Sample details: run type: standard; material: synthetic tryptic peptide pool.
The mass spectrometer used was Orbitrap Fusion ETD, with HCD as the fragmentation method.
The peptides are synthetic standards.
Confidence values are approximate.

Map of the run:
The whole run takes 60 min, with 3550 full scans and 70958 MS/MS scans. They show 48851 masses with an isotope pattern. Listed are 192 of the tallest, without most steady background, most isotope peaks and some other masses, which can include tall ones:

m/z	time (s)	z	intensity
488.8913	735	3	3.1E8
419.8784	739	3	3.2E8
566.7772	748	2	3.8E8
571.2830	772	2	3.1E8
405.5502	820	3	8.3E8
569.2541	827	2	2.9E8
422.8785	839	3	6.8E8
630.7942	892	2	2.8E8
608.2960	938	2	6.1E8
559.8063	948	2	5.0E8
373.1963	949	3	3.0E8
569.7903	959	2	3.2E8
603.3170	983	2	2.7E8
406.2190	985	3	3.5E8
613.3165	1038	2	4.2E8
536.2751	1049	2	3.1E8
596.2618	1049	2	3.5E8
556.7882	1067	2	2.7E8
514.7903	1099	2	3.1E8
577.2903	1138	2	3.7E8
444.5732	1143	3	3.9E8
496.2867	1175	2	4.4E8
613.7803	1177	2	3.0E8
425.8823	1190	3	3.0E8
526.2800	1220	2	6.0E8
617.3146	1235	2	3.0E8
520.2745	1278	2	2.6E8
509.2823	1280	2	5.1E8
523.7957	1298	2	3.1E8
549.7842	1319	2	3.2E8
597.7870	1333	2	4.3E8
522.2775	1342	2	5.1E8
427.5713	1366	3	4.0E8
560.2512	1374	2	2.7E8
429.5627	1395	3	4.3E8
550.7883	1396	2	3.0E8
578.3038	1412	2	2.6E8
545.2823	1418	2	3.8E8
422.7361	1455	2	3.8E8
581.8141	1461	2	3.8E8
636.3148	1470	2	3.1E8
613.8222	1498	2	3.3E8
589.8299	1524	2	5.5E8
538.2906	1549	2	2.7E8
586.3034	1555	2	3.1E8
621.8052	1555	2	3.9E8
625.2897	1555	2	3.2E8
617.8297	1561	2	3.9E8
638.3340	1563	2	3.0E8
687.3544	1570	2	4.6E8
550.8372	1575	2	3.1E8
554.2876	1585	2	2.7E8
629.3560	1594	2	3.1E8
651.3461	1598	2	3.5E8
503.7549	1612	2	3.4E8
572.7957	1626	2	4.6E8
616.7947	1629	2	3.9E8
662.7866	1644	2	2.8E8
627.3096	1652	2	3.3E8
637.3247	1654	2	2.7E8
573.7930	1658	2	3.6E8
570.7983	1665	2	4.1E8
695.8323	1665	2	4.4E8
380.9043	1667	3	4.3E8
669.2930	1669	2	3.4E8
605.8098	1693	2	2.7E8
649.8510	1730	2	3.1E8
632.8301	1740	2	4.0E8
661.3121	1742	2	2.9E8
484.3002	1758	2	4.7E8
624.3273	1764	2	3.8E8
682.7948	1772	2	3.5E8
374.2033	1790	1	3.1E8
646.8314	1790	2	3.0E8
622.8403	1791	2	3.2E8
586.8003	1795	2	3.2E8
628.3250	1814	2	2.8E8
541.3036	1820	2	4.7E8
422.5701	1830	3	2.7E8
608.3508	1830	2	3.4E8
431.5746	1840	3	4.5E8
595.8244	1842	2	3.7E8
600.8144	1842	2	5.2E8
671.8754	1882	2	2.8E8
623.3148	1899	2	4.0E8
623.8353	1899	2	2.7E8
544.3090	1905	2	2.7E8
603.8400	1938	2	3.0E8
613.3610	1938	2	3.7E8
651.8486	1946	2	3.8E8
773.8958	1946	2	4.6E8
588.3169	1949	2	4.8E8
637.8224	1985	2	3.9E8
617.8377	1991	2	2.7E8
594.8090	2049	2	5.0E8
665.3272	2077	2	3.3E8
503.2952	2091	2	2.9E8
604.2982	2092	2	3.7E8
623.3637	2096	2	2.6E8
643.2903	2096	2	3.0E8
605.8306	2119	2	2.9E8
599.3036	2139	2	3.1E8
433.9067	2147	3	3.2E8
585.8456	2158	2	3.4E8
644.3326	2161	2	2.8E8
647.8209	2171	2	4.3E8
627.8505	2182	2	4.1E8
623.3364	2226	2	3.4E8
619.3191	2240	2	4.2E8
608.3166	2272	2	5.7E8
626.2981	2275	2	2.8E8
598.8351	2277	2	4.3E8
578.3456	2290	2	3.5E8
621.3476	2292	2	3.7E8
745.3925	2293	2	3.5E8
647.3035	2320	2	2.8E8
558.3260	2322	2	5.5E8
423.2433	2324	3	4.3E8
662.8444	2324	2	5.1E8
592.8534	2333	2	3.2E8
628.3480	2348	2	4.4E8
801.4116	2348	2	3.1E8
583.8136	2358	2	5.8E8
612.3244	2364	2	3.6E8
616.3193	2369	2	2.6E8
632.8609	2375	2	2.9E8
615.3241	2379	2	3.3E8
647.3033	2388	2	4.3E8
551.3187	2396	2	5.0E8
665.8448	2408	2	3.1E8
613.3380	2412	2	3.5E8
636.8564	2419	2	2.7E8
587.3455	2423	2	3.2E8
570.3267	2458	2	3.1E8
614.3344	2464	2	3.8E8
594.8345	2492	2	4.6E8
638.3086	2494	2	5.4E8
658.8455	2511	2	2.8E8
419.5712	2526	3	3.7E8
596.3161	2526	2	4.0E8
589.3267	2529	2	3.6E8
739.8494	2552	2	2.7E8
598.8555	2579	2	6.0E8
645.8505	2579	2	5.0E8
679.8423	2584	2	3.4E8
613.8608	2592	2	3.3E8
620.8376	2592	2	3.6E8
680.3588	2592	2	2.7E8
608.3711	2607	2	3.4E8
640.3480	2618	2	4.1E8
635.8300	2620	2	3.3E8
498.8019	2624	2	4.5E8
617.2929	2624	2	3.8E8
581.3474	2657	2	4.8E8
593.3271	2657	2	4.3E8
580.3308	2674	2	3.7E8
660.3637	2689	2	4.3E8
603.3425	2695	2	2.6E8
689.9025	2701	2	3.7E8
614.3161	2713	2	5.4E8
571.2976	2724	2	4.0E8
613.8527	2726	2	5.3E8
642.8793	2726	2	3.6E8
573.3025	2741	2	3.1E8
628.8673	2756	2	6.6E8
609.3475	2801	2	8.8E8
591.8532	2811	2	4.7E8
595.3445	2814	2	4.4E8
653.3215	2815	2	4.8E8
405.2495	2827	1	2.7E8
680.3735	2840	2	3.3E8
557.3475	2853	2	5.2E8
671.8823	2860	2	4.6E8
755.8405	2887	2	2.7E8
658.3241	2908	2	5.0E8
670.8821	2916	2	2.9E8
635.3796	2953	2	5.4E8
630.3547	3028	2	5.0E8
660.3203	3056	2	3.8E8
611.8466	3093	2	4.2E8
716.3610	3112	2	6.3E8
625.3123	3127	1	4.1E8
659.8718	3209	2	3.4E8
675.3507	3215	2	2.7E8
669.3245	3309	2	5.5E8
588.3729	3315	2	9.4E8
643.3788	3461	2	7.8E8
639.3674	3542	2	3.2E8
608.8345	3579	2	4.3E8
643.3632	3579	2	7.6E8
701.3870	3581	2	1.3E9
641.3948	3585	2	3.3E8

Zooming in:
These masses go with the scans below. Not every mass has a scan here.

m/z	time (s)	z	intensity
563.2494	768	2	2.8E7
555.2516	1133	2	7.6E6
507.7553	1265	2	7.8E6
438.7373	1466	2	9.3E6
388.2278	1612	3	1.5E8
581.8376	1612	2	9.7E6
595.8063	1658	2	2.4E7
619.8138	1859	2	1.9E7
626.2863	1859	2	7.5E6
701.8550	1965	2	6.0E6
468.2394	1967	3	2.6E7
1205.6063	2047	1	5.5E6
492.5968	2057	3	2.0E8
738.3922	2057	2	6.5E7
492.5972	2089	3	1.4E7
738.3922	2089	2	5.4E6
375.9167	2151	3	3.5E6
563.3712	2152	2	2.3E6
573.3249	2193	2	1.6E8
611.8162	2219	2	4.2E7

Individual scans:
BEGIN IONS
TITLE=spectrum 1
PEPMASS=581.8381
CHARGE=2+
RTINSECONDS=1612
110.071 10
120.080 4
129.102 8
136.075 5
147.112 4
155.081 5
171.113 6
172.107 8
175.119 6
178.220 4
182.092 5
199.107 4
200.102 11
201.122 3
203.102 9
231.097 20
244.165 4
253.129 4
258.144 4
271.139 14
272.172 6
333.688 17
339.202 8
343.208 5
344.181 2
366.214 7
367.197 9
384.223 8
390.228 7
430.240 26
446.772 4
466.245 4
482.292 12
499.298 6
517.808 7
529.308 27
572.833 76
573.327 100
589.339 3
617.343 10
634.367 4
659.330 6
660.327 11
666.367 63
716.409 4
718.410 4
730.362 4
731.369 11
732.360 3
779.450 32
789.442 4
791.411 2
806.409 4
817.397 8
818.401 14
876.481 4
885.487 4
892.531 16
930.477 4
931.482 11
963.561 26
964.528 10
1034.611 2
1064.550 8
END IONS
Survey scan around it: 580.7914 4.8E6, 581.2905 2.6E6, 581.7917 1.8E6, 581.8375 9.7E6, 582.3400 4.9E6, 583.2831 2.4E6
Likeliest peptide: QAALLHVSAPR
P(correct): 0.99
Fragment matches: y(1) at 175.119, y(2) at 272.172, y(3) at 343.208, y(4) at 430.240, y(5) at 529.308, y(6) at 666.367, y(6)²⁺ at 333.688, y(7) at 779.450, y(7)²⁺ at 390.228, y(8) at 892.531, y(8)²⁺ at 446.772, y(9)²⁺ at 482.292, y(10) at 1034.611, y(10)²⁺ at 517.808, b(2) at 200.102, b(3) at 271.139, b(4) at 384.223, b(6) at 634.367, b(2)-H2O at 182.092, b(3)-H2O at 253.129, b(4)-H2O at 366.214, b(4)-NH3 at 367.197, b(6)-NH3 at 617.343, b(7)-NH3 at 716.409, a(2) at 172.107, parent-H2O²⁺ at 572.833, parent-NH3²⁺ at 573.327, internal VSA at 258.144, Imm-H at 110.071
Probably mixed in: TELSAC(+57.02)GPLGR [z=2] - b(2) at 231.097, b(3) at 344.181, y(5) at 499.298, y(6) at 659.330, y(7) at 730.362, y(8) at 817.397, y(9) at 930.477

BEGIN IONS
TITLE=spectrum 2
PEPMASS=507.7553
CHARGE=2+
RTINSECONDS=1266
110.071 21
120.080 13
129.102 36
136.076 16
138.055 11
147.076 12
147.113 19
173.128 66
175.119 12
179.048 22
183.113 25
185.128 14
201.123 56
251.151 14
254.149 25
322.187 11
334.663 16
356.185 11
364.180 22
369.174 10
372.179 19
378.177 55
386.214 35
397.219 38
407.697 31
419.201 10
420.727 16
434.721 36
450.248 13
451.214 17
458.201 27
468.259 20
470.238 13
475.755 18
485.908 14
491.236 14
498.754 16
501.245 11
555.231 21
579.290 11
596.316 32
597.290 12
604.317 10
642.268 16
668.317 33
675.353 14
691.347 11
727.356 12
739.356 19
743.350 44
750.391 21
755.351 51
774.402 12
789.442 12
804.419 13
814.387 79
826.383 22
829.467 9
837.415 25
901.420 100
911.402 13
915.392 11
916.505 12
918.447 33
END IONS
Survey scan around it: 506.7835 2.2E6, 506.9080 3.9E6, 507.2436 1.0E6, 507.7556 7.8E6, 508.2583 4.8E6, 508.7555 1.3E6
Likeliest peptide: LSAM(+15.99)QAHLAG
P(correct): 0.99
Fragment matches: y(2) at 147.076, y(4) at 397.219, y(5) at 468.259, y(6) at 596.316, y(7) at 743.350, y(7)²⁺ at 372.179, y(8) at 814.387, y(8)²⁺ at 407.697, y(9) at 901.420, y(9)²⁺ at 451.214, b(2) at 201.123, b(7) at 755.351, b(7)²⁺ at 378.177, b(8)²⁺ at 434.721, b(9)²⁺ at 470.238, y(6)-NH3 at 579.290, y(8)-CH4SO at 750.391, y(9)-CH4SO at 837.415, b(2)-H2O at 183.113, b(3)-H2O at 254.149, b(7)-CH4SO at 691.347, b(7)-H2O²⁺ at 369.174, a(2) at 173.128, a(7) at 727.356, parent-CH4SO²⁺ at 475.755, parent-H2O²⁺ at 498.754, internal LA at 185.128, internal HL at 251.151, internal AHL at 322.187, internal QAHL at 450.248, Imm-H at 110.071

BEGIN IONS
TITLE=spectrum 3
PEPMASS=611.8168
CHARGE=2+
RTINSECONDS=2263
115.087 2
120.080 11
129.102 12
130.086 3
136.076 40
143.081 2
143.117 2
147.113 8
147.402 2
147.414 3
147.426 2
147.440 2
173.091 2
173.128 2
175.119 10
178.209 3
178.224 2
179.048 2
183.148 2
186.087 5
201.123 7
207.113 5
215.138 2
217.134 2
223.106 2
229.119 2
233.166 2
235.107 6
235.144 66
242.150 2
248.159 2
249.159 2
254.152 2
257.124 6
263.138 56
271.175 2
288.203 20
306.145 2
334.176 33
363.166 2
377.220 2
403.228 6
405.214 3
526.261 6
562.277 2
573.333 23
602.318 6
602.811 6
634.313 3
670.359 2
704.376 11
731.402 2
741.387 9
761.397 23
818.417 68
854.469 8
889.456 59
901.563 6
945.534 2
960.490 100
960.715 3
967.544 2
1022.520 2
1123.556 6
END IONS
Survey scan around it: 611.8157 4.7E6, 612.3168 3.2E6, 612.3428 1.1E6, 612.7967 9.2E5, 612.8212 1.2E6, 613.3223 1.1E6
Likeliest peptide: VYAAGGMGLDLR
P(correct): 0.99
Fragment matches: y(1) at 175.119, y(2) at 288.203, y(3) at 403.228, y(5) at 573.333, y(6) at 704.376, y(7) at 761.397, y(8) at 818.417, y(9) at 889.456, y(10) at 960.490, y(11) at 1123.556, y(11)²⁺ at 562.277, b(2) at 263.138, b(3) at 334.176, b(4) at 405.214, y(2)-NH3 at 271.175, a(2) at 235.144, a(4) at 377.220, parent-H2O²⁺ at 602.811, internal AA-CO at 115.087, internal AA at 143.081, internal AGG at 186.087, internal LD-CO at 201.123, internal YA-CO at 207.113, internal LD at 229.119, internal YA at 235.107, internal AAGG at 257.124, internal YAA at 306.145, internal YAAG at 363.166, Imm-Y at 136.076

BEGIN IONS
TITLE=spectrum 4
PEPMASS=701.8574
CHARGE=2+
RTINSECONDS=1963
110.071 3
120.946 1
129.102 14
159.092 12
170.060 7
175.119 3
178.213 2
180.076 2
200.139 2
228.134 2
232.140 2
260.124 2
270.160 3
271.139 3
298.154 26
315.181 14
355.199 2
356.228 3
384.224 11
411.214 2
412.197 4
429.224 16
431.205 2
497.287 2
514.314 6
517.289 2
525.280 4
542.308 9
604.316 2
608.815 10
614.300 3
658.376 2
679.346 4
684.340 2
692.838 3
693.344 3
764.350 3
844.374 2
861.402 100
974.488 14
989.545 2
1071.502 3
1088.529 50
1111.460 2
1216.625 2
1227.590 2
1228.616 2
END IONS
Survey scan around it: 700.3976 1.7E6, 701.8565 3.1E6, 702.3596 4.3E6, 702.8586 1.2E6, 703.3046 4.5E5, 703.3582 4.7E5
Likeliest peptide: WKNIPC(+57.02)SWVGR
P(correct): 0.99
Fragment matches: y(1) at 175.119, y(2) at 232.140, y(4) at 517.289, y(5) at 604.316, y(6) at 764.350, y(7) at 861.402, y(7)²⁺ at 431.205, y(8) at 974.488, y(9) at 1088.529, y(10) at 1216.625, y(10)²⁺ at 608.815, b(2) at 315.181, b(3) at 429.224, b(4) at 542.308, y(7)-NH3 at 844.374, y(9)-NH3 at 1071.502, b(2)-NH3 at 298.154, b(3)-H2O at 411.214, b(3)-NH3 at 412.197, b(4)-NH3 at 525.280, a(4) at 514.314, parent-NH3²⁺ at 693.344, internal NI-CO at 200.139, internal NI at 228.134, internal KNI at 356.228, Imm-W at 159.092

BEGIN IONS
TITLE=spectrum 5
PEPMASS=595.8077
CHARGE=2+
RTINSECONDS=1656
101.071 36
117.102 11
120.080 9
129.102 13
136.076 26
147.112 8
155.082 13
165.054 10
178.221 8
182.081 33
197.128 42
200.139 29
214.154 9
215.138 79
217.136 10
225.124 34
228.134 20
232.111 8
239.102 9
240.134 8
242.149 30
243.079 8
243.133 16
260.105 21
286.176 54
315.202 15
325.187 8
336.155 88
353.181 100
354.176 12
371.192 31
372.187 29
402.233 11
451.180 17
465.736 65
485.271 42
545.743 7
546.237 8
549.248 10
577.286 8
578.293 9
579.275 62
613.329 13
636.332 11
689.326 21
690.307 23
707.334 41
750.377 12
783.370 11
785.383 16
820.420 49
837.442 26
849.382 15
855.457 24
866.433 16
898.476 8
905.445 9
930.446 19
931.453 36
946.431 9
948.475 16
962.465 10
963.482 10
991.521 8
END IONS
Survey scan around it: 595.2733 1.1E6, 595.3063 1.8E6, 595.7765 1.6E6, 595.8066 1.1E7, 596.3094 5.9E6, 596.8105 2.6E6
Likeliest peptide: EIQLQKDPGY
P(correct): 0.99
Fragment matches: y(1) at 182.081, y(2) at 239.102, y(3) at 336.155, y(4) at 451.180, y(5) at 579.275, y(6) at 707.334, y(6)²⁺ at 354.176, y(7) at 820.420, y(8) at 948.475, b(2) at 243.133, b(3) at 371.192, b(7) at 855.457, y(6)-H2O at 689.326, y(6)-NH3 at 690.307, y(8)-NH3 at 931.453, y(8)-H2O²⁺ at 465.736, b(2)-H2O at 225.124, b(3)-H2O at 353.181, b(7)-H2O at 837.442, b(9)-H2O at 991.521, a(2) at 215.138, internal PG at 155.082, internal IQ-CO at 214.154, internal IQ at 242.149, internal QKD at 372.187, internal LQKD at 485.271, Imm-Q at 101.071, Imm-Y at 136.076

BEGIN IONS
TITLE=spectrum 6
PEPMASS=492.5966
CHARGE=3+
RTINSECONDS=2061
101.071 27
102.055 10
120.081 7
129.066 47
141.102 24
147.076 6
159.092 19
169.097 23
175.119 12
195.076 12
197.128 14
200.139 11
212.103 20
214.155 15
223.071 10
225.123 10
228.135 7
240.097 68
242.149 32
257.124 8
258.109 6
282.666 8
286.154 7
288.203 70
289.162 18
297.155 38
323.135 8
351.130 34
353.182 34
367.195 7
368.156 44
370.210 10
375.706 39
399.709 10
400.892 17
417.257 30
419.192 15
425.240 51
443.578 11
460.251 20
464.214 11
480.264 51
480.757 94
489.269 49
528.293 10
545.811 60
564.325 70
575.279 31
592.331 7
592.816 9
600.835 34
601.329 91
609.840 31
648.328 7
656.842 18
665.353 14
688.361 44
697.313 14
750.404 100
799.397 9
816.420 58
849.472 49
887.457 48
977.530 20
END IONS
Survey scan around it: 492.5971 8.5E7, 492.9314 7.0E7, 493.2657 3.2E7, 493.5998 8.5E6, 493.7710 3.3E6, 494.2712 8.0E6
Likeliest peptide: EQQLQVWFKNR
P(correct): 0.99
Fragment matches: y(1) at 175.119, y(2) at 289.162, y(3) at 417.257, y(4) at 564.325, y(4)²⁺ at 282.666, y(5) at 750.404, y(5)²⁺ at 375.706, y(6) at 849.472, y(6)²⁺ at 425.240, y(7) at 977.530, y(7)²⁺ at 489.269, y(8)²⁺ at 545.811, y(9)²⁺ at 609.840, b(2) at 258.109, y(5)-NH3²⁺ at 367.195, y(7)-NH3²⁺ at 480.757, y(9)-NH3²⁺ at 601.329, y(10)-NH3²⁺ at 665.353, b(2)-H2O at 240.097, b(3)-H2O at 368.156, a(1) at 102.055, internal QV-CO at 200.139, internal QL-CO at 214.155, internal QV at 228.135, internal QL at 242.149, internal QQ at 257.124, internal VW at 286.154, internal QQL at 370.210, Imm-Q at 101.071, Imm-F at 120.081, Imm-W at 159.092

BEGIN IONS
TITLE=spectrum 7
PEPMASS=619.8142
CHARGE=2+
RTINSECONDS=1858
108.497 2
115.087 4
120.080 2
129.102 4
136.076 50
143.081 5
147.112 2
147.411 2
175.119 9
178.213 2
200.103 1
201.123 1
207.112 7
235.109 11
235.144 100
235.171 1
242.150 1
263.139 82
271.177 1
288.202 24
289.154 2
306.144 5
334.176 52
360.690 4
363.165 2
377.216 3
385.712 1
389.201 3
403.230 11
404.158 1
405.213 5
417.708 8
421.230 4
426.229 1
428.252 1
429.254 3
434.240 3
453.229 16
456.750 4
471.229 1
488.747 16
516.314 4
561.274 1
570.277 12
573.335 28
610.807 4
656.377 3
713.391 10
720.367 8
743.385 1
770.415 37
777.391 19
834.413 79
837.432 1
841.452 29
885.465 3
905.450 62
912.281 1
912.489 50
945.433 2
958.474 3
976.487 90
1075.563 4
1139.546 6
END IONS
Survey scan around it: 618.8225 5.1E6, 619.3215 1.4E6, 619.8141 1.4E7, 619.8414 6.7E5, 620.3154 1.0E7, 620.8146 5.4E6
Against scan 3, the neutral mass is about 15.99 Da heavier. Recurring here: that scan's b(2), b(3), b(4), y(1), y(2), y(3) and y(5). Moved by the same mass: scan 3's y(6) to 720.367, y(7) to 777.391, y(8) to 834.413, y(9) to 905.450, y(10) to 976.487.
Likeliest peptide: VYAAGGM(+15.99)GLDLR
P(correct): 0.99
Fragment matches: y(1) at 175.119, y(2) at 288.202, y(3) at 403.230, y(4) at 516.314, y(5) at 573.335, y(6) at 720.367, y(6)²⁺ at 360.690, y(7) at 777.391, y(7)²⁺ at 389.201, y(8) at 834.413, y(8)²⁺ at 417.708, y(9) at 905.450, y(9)²⁺ at 453.229, y(10) at 976.487, y(10)²⁺ at 488.747, y(11) at 1139.546, y(11)²⁺ at 570.277, b(2) at 263.139, b(3) at 334.176, b(4) at 405.213, y(2)-NH3 at 271.177, y(6)-CH4SO at 656.377, y(7)-CH4SO at 713.391, y(8)-CH4SO at 770.415, y(8)-CH4SO²⁺ at 385.712, y(9)-CH4SO at 841.452, y(9)-CH4SO²⁺ at 421.230, y(10)-CH4SO at 912.489, y(10)-H2O at 958.474, y(10)-CH4SO²⁺ at 456.750, y(11)-CH4SO at 1075.563, y(11)-H2O²⁺ at 561.274, a(2) at 235.144, a(4) at 377.216, parent-H2O²⁺ at 610.807, internal AA-CO at 115.087, internal AA at 143.081, internal AAG at 200.103, internal YA-CO at 207.112, internal YA at 235.109, internal YAA at 306.144, internal YAAG at 363.165, Imm-Y at 136.076

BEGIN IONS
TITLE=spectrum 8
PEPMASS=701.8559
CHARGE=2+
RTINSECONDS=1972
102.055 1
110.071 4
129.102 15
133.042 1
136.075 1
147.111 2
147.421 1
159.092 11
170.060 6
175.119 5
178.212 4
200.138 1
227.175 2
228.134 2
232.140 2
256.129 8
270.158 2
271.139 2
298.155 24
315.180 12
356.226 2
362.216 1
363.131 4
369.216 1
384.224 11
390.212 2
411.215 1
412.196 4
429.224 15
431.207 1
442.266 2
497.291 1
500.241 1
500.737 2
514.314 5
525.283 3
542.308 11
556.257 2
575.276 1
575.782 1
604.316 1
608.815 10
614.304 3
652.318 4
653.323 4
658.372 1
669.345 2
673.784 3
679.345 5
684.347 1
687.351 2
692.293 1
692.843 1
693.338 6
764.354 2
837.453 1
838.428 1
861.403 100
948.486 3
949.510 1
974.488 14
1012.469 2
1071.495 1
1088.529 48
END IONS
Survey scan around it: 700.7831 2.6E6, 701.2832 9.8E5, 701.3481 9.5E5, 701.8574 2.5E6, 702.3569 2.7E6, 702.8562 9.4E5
The same precursor as scan 4 and at about the same time. The peaks in common include that scan's y(2), y(5), y(6), y(7), y(7)²⁺, y(8), y(9) and y(10)²⁺.
Likeliest peptide: WKNIPC(+57.02)SWVGR
P(correct): 0.99
Fragment matches: y(1) at 175.119, y(2) at 232.140, y(5) at 604.316, y(6) at 764.354, y(7) at 861.403, y(7)²⁺ at 431.207, y(8) at 974.488, y(9) at 1088.529, y(10)²⁺ at 608.815, b(2) at 315.180, b(3) at 429.224, b(4) at 542.308, y(9)-NH3 at 1071.495, b(2)-NH3 at 298.155, b(3)-H2O at 411.215, b(3)-NH3 at 412.196, b(4)-NH3 at 525.283, a(4) at 514.314, parent-H2O²⁺ at 692.843, parent-NH3²⁺ at 693.338, internal NI-CO at 200.138, internal NI at 228.134, internal KNI at 356.226, Imm-C(cam) at 133.042, Imm-W at 159.092

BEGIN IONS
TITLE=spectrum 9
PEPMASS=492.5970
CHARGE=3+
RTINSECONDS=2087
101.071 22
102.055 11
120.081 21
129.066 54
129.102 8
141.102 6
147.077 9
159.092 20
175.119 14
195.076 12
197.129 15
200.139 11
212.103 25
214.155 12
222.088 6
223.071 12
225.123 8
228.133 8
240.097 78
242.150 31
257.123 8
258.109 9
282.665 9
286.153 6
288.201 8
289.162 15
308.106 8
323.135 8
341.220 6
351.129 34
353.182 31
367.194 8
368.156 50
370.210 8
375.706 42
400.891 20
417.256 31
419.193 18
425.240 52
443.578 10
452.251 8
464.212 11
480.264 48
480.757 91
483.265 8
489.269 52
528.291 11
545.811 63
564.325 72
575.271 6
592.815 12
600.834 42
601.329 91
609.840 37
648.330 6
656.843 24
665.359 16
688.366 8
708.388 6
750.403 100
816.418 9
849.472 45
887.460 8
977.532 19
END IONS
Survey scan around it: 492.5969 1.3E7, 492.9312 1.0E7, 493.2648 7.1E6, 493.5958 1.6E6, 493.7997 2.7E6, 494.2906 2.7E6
Same precursor as scan 6 and at about the same time. The peaks in common include scan 6's y(5), y(5)²⁺, y(6), y(6)²⁺, y(7), y(7)²⁺, y(8)²⁺ and y(9)²⁺.
Likeliest peptide: EQQLQVWFKNR
P(correct): 0.99
Fragment matches: y(1) at 175.119, y(2) at 289.162, y(3) at 417.256, y(4) at 564.325, y(4)²⁺ at 282.665, y(5) at 750.403, y(5)²⁺ at 375.706, y(6) at 849.472, y(6)²⁺ at 425.240, y(7) at 977.532, y(7)²⁺ at 489.269, y(8)²⁺ at 545.811, y(9)²⁺ at 609.840, b(2) at 258.109, y(5)-NH3²⁺ at 367.194, y(7)-NH3²⁺ at 480.757, y(9)-NH3²⁺ at 601.329, y(10)-NH3²⁺ at 665.359, b(2)-H2O at 240.097, b(3)-H2O at 368.156, a(1) at 102.055, internal QV-CO at 200.139, internal QL-CO at 214.155, internal QV at 228.133, internal QL at 242.150, internal QQ at 257.123, internal VW at 286.153, internal LQV at 341.220, internal QQL at 370.210, Imm-Q at 101.071, Imm-F at 120.081, Imm-W at 159.092

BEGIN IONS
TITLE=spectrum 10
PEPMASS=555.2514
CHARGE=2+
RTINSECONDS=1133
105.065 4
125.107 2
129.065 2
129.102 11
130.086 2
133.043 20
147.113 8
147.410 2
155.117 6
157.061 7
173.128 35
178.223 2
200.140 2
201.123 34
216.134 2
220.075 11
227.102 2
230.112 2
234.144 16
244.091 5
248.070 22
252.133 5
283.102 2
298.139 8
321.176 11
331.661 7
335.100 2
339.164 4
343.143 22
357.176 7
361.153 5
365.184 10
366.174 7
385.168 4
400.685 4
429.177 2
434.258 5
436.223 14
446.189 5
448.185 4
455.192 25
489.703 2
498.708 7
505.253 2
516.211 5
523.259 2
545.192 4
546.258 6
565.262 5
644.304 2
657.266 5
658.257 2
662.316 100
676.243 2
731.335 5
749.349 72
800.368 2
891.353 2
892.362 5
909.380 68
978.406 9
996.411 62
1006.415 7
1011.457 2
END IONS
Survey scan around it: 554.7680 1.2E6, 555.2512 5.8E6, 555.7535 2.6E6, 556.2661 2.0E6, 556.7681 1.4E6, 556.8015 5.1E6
Likeliest peptide: LSC(+57.02)SPEAMSK
P(correct): 0.99
Fragment matches: y(1) at 147.113, y(2) at 234.144, y(3) at 365.184, y(4) at 436.223, y(5) at 565.262, y(6) at 662.316, y(6)²⁺ at 331.661, y(7) at 749.349, y(8) at 909.380, y(8)²⁺ at 455.192, y(9) at 996.411, y(9)²⁺ at 498.708, b(2) at 201.123, b(3) at 361.153, b(4) at 448.185, y(1)-H2O at 129.102, y(1)-NH3 at 130.086, y(2)-H2O at 216.134, y(6)-H2O at 644.304, y(7)-H2O at 731.335, y(7)-H2O²⁺ at 366.174, y(8)-H2O²⁺ at 446.189, y(9)-H2O at 978.406, y(9)-H2O²⁺ at 489.703, b(3)-H2O at 343.143, a(2) at 173.128, internal SC(+57.02)-CO at 220.075, internal PE at 227.102, internal SC(+57.02) at 248.070, internal PEA at 298.139, internal SC(+57.02)S at 335.100, internal SPEA at 385.168, internal PEAM at 429.177, internal PEAMS at 516.211, Imm-C(cam) at 133.043

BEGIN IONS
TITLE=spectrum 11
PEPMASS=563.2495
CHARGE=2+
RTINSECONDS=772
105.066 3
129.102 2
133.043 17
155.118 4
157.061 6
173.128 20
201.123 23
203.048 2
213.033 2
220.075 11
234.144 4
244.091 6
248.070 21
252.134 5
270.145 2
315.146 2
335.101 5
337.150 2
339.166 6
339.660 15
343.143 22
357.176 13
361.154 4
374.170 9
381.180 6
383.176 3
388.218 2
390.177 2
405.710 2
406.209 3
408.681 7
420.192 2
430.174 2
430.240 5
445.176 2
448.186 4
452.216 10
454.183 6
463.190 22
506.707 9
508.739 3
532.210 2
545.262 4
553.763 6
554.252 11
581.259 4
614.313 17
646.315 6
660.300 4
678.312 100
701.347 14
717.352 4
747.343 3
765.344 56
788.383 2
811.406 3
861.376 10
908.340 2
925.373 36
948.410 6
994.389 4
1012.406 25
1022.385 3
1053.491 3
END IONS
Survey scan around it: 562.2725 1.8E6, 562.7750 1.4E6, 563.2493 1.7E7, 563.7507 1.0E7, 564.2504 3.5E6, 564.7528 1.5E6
Relative to scan 10, this peptide measures about 16.00 Da heavier. Recurring here: scan 10's b(2), b(3), b(4) and y(2). Shifted by that mass, divided by the ion's charge: that scan's y(3) to 381.180, y(4) to 452.216, y(5) to 581.259, y(6) to 678.312, y(6)²⁺ to 339.660.
Likeliest peptide: LSC(+57.02)SPEAM(+15.99)SK
P(correct): 0.99
Fragment matches: y(2) at 234.144, y(3) at 381.180, y(4) at 452.216, y(5) at 581.259, y(6) at 678.312, y(6)²⁺ at 339.660, y(7) at 765.344, y(7)²⁺ at 383.176, y(8) at 925.373, y(8)²⁺ at 463.190, y(9) at 1012.406, y(9)²⁺ at 506.707, b(2) at 201.123, b(3) at 361.154, b(4) at 448.186, y(1)-H2O at 129.102, y(4)-CH4SO at 388.218, y(6)-CH4SO at 614.313, y(6)-H2O at 660.300, y(7)-CH4SO at 701.347, y(7)-H2O²⁺ at 374.170, y(8)-CH4SO at 861.376, y(8)-NH3 at 908.340, y(8)-H2O²⁺ at 454.183, y(9)-CH4SO at 948.410, y(9)-H2O at 994.389, b(3)-H2O at 343.143, b(4)-H2O at 430.174, a(2) at 173.128, a(4) at 420.192, internal SC(+57.02)-CO at 220.075, internal SC(+57.02) at 248.070, internal SC(+57.02)S at 335.101, internal PEAM(+15.99) at 445.176, internal PEAM(+15.99)S at 532.210, Imm-C(cam) at 133.043

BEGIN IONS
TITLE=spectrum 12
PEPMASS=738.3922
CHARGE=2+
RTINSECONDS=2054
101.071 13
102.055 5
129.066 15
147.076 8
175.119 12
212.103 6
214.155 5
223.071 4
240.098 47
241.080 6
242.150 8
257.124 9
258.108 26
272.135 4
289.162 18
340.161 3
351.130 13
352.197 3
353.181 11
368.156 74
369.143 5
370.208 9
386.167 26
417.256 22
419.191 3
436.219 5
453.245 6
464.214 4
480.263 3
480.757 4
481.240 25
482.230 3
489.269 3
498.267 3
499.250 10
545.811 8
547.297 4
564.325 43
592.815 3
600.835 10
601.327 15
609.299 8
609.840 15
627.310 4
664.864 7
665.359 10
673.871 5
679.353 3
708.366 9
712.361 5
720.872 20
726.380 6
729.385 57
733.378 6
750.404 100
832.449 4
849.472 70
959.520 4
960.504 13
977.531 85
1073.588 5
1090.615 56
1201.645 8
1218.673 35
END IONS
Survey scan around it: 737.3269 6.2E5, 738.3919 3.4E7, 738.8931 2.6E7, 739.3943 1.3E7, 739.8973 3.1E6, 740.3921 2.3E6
Same neutral mass as scan 9, at another charge. Shared peaks include that scan's y(3), y(4), y(5), y(6), y(7), y(7)²⁺, y(8)²⁺ and y(9)²⁺.
Likeliest peptide: EQQLQVWFKNR
P(correct): 0.99
Fragment matches: y(1) at 175.119, y(2) at 289.162, y(3) at 417.256, y(4) at 564.325, y(5) at 750.404, y(6) at 849.472, y(7) at 977.531, y(7)²⁺ at 489.269, y(8) at 1090.615, y(8)²⁺ at 545.811, y(9) at 1218.673, y(9)²⁺ at 609.840, y(10)²⁺ at 673.871, b(2) at 258.108, b(3) at 386.167, b(4) at 499.250, b(5) at 627.310, b(6) at 726.380, y(2)-NH3 at 272.135, y(4)-NH3 at 547.297, y(5)-NH3 at 733.378, y(6)-NH3 at 832.449, y(7)-NH3 at 960.504, y(7)-NH3²⁺ at 480.757, y(8)-NH3 at 1073.588, y(9)-NH3 at 1201.645, y(9)-NH3²⁺ at 601.327, y(10)-NH3²⁺ at 665.359, b(2)-H2O at 240.098, b(2)-NH3 at 241.080, b(3)-H2O at 368.156, b(3)-NH3 at 369.143, b(4)-H2O at 481.240, b(5)-H2O at 609.299, b(6)-H2O at 708.366, a(1) at 102.055, parent-H2O²⁺ at 729.385, internal QL-CO at 214.155, internal QL at 242.150, internal QQ at 257.124, internal QQL at 370.208, internal QQLQ at 498.267, Imm-Q at 101.071

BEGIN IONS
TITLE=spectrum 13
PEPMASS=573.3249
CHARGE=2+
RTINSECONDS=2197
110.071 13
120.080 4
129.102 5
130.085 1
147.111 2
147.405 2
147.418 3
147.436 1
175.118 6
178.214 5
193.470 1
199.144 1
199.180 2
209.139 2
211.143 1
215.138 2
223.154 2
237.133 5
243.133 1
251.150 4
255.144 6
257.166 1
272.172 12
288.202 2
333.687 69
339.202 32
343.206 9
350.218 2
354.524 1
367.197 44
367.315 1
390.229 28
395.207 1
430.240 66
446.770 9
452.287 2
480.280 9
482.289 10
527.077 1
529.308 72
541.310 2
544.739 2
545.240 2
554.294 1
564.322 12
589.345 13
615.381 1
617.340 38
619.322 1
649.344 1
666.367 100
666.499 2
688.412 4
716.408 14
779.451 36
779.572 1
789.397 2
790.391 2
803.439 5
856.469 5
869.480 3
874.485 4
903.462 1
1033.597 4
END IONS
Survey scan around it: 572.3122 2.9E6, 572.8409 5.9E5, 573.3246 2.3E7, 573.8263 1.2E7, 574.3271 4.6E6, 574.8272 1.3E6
Against scan 1, this peptide measures about 17.03 Da lighter. The peaks in common include that scan's y(4), y(5), y(6), y(6)²⁺, y(7), y(7)²⁺, y(8)²⁺ and y(9)²⁺. Moved by the same mass: scan 1's b(4) to 367.197, b(6) to 617.340.
Likeliest peptide: (-17.03)-QAALLHVSAPR
P(correct): 0.99
Fragment matches: y(1) at 175.118, y(2) at 272.172, y(3) at 343.206, y(4) at 430.240, y(5) at 529.308, y(6) at 666.367, y(6)²⁺ at 333.687, y(7) at 779.451, y(7)²⁺ at 390.229, y(8)²⁺ at 446.770, y(9)²⁺ at 482.289, b(4) at 367.197, b(5) at 480.280, b(6) at 617.340, b(7) at 716.408, b(8) at 803.439, y(2)-NH3 at 255.144, y(6)-NH3 at 649.344, b(9)-H2O at 856.469, a(4) at 339.202, a(5) at 452.287, a(6) at 589.345, a(7) at 688.412, parent-H2O²⁺ at 564.322, internal HV-CO at 209.139, internal LH-CO at 223.154, internal HV at 237.133, internal LH at 251.150, internal LHV at 350.218, internal HVSA at 395.207, Imm-H at 110.071

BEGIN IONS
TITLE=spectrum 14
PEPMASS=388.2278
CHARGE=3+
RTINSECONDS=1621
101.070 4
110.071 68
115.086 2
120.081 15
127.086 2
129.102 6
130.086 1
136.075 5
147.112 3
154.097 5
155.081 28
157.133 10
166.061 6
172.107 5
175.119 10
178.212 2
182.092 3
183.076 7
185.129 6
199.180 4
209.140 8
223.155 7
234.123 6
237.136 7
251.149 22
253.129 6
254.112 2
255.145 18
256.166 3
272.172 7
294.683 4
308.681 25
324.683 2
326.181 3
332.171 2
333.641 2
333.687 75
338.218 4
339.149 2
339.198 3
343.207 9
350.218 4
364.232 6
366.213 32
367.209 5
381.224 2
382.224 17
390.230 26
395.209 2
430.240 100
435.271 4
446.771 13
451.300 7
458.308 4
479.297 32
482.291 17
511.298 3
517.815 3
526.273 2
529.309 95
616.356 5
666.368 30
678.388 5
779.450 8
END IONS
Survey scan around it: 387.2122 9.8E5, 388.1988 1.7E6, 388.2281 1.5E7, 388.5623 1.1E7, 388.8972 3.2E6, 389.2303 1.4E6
The same neutral mass as scan 1, in a different charge state and at about the same time. The peaks in common include scan 1's y(4), y(5), y(6), y(6)²⁺, y(7), y(7)²⁺, y(8)²⁺ and y(9)²⁺.
Likeliest peptide: QAALLHVSAPR
P(correct): 0.99
Fragment matches: y(1) at 175.119, y(2) at 272.172, y(3) at 343.207, y(3)²⁺ at 172.107, y(4) at 430.240, y(5) at 529.309, y(6) at 666.368, y(6)²⁺ at 333.687, y(7) at 779.450, y(7)²⁺ at 390.230, y(8)²⁺ at 446.771, y(9)²⁺ at 482.291, y(2)-NH3 at 255.145, y(3)-NH3 at 326.181, y(5)-H2O at 511.298, y(6)-H2O²⁺ at 324.683, y(7)-H2O²⁺ at 381.224, b(2)-H2O at 182.092, b(2)-NH3 at 183.076, b(3)-H2O at 253.129, b(3)-NH3 at 254.112, b(4)-H2O at 366.213, b(5)-H2O at 479.297, b(6)-H2O at 616.356, b(6)-H2O²⁺ at 308.681, a(1) at 101.070, parent-H2O³⁺ at 382.224, internal AL-CO at 157.133, internal AL at 185.129, internal HV-CO at 209.140, internal LH-CO at 223.155, internal HV at 237.136, internal LH at 251.149, internal AAL at 256.166, internal LHV at 350.218, internal LLH at 364.232, internal HVSA at 395.209, internal ALLH at 435.271, Imm-H at 110.071

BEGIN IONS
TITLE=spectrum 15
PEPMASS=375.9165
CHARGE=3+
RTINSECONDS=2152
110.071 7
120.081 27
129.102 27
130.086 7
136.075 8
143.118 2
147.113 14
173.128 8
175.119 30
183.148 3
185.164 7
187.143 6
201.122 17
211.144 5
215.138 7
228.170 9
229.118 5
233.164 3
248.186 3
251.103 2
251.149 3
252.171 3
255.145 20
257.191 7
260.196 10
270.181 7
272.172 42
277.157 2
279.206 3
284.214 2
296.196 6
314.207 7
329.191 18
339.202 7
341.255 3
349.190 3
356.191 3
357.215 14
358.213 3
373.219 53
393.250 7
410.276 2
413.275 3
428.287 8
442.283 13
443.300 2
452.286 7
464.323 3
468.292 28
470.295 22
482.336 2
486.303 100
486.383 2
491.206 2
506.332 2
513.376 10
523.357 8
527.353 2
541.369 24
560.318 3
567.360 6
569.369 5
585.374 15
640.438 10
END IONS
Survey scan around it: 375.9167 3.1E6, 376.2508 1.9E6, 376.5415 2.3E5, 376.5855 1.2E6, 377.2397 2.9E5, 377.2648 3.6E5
Likeliest peptide: VKLSIVLTPR
P(correct): 0.99
Fragment matches: y(1) at 175.119, y(2) at 272.172, y(3) at 373.219, y(4) at 486.303, y(5) at 585.374, y(7)²⁺ at 393.250, b(2) at 228.170, b(3) at 341.255, b(4) at 428.287, b(5) at 541.369, b(6) at 640.438, y(2)-NH3 at 255.145, y(3)-NH3 at 356.191, y(4)-H2O at 468.292, y(5)-H2O at 567.360, b(2)-NH3 at 211.144, b(4)-H2O at 410.276, b(5)-H2O at 523.357, a(5) at 513.376, internal LS-CO at 173.128, internal LT-CO at 187.143, internal LS at 201.122, internal LT at 215.138, internal LSI-H2O at 296.196, internal LSI at 314.207, internal LSIV at 413.275

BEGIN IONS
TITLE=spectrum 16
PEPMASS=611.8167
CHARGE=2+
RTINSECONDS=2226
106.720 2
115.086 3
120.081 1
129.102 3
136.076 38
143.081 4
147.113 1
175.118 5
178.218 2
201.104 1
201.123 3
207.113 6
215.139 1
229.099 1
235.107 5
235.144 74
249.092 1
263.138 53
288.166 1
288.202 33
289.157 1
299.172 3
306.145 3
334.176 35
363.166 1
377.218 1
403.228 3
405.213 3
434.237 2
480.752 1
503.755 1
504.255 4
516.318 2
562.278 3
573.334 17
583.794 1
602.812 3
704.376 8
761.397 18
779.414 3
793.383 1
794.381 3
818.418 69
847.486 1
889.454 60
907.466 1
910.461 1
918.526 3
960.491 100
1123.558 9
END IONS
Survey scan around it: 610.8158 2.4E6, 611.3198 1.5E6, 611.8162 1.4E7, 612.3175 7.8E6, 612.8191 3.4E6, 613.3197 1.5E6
Same precursor as scan 3. Shared peaks include that scan's y(5), y(6), y(7), y(8), y(9), y(10), y(11) and y(11)²⁺.
Likeliest peptide: VYAAGGMGLDLR
P(correct): 0.99
Fragment matches: y(1) at 175.118, y(2) at 288.202, y(3) at 403.228, y(4) at 516.318, y(5) at 573.334, y(6) at 704.376, y(7) at 761.397, y(8) at 818.418, y(9) at 889.454, y(10) at 960.491, y(10)²⁺ at 480.752, y(11) at 1123.558, y(11)²⁺ at 562.278, b(2) at 263.138, b(3) at 334.176, b(4) at 405.213, a(2) at 235.144, a(4) at 377.218, parent-H2O²⁺ at 602.812, internal AA-CO at 115.086, internal AA at 143.081, internal YA-CO at 207.113, internal YA at 235.107, internal YAA at 306.145, internal YAAG at 363.166, Imm-Y at 136.076

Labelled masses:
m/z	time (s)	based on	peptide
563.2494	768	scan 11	LSC(+57.02)SPEAM(+15.99)SK
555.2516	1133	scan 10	LSC(+57.02)SPEAMSK
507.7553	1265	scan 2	LSAM(+15.99)QAHLAG
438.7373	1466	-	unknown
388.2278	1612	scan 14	QAALLHVSAPR
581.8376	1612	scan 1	QAALLHVSAPR
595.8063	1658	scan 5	EIQLQKDPGY
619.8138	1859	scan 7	VYAAGGM(+15.99)GLDLR
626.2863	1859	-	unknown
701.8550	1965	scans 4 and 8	WKNIPC(+57.02)SWVGR
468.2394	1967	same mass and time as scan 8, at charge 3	WKNIPC(+57.02)SWVGR
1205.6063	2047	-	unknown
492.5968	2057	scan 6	EQQLQVWFKNR
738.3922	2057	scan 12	EQQLQVWFKNR
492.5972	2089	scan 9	EQQLQVWFKNR
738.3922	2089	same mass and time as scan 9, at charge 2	EQQLQVWFKNR
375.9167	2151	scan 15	VKLSIVLTPR
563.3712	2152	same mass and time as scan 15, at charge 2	VKLSIVLTPR
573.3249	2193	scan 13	(-17.03)-QAALLHVSAPR
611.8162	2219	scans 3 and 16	VYAAGGMGLDLR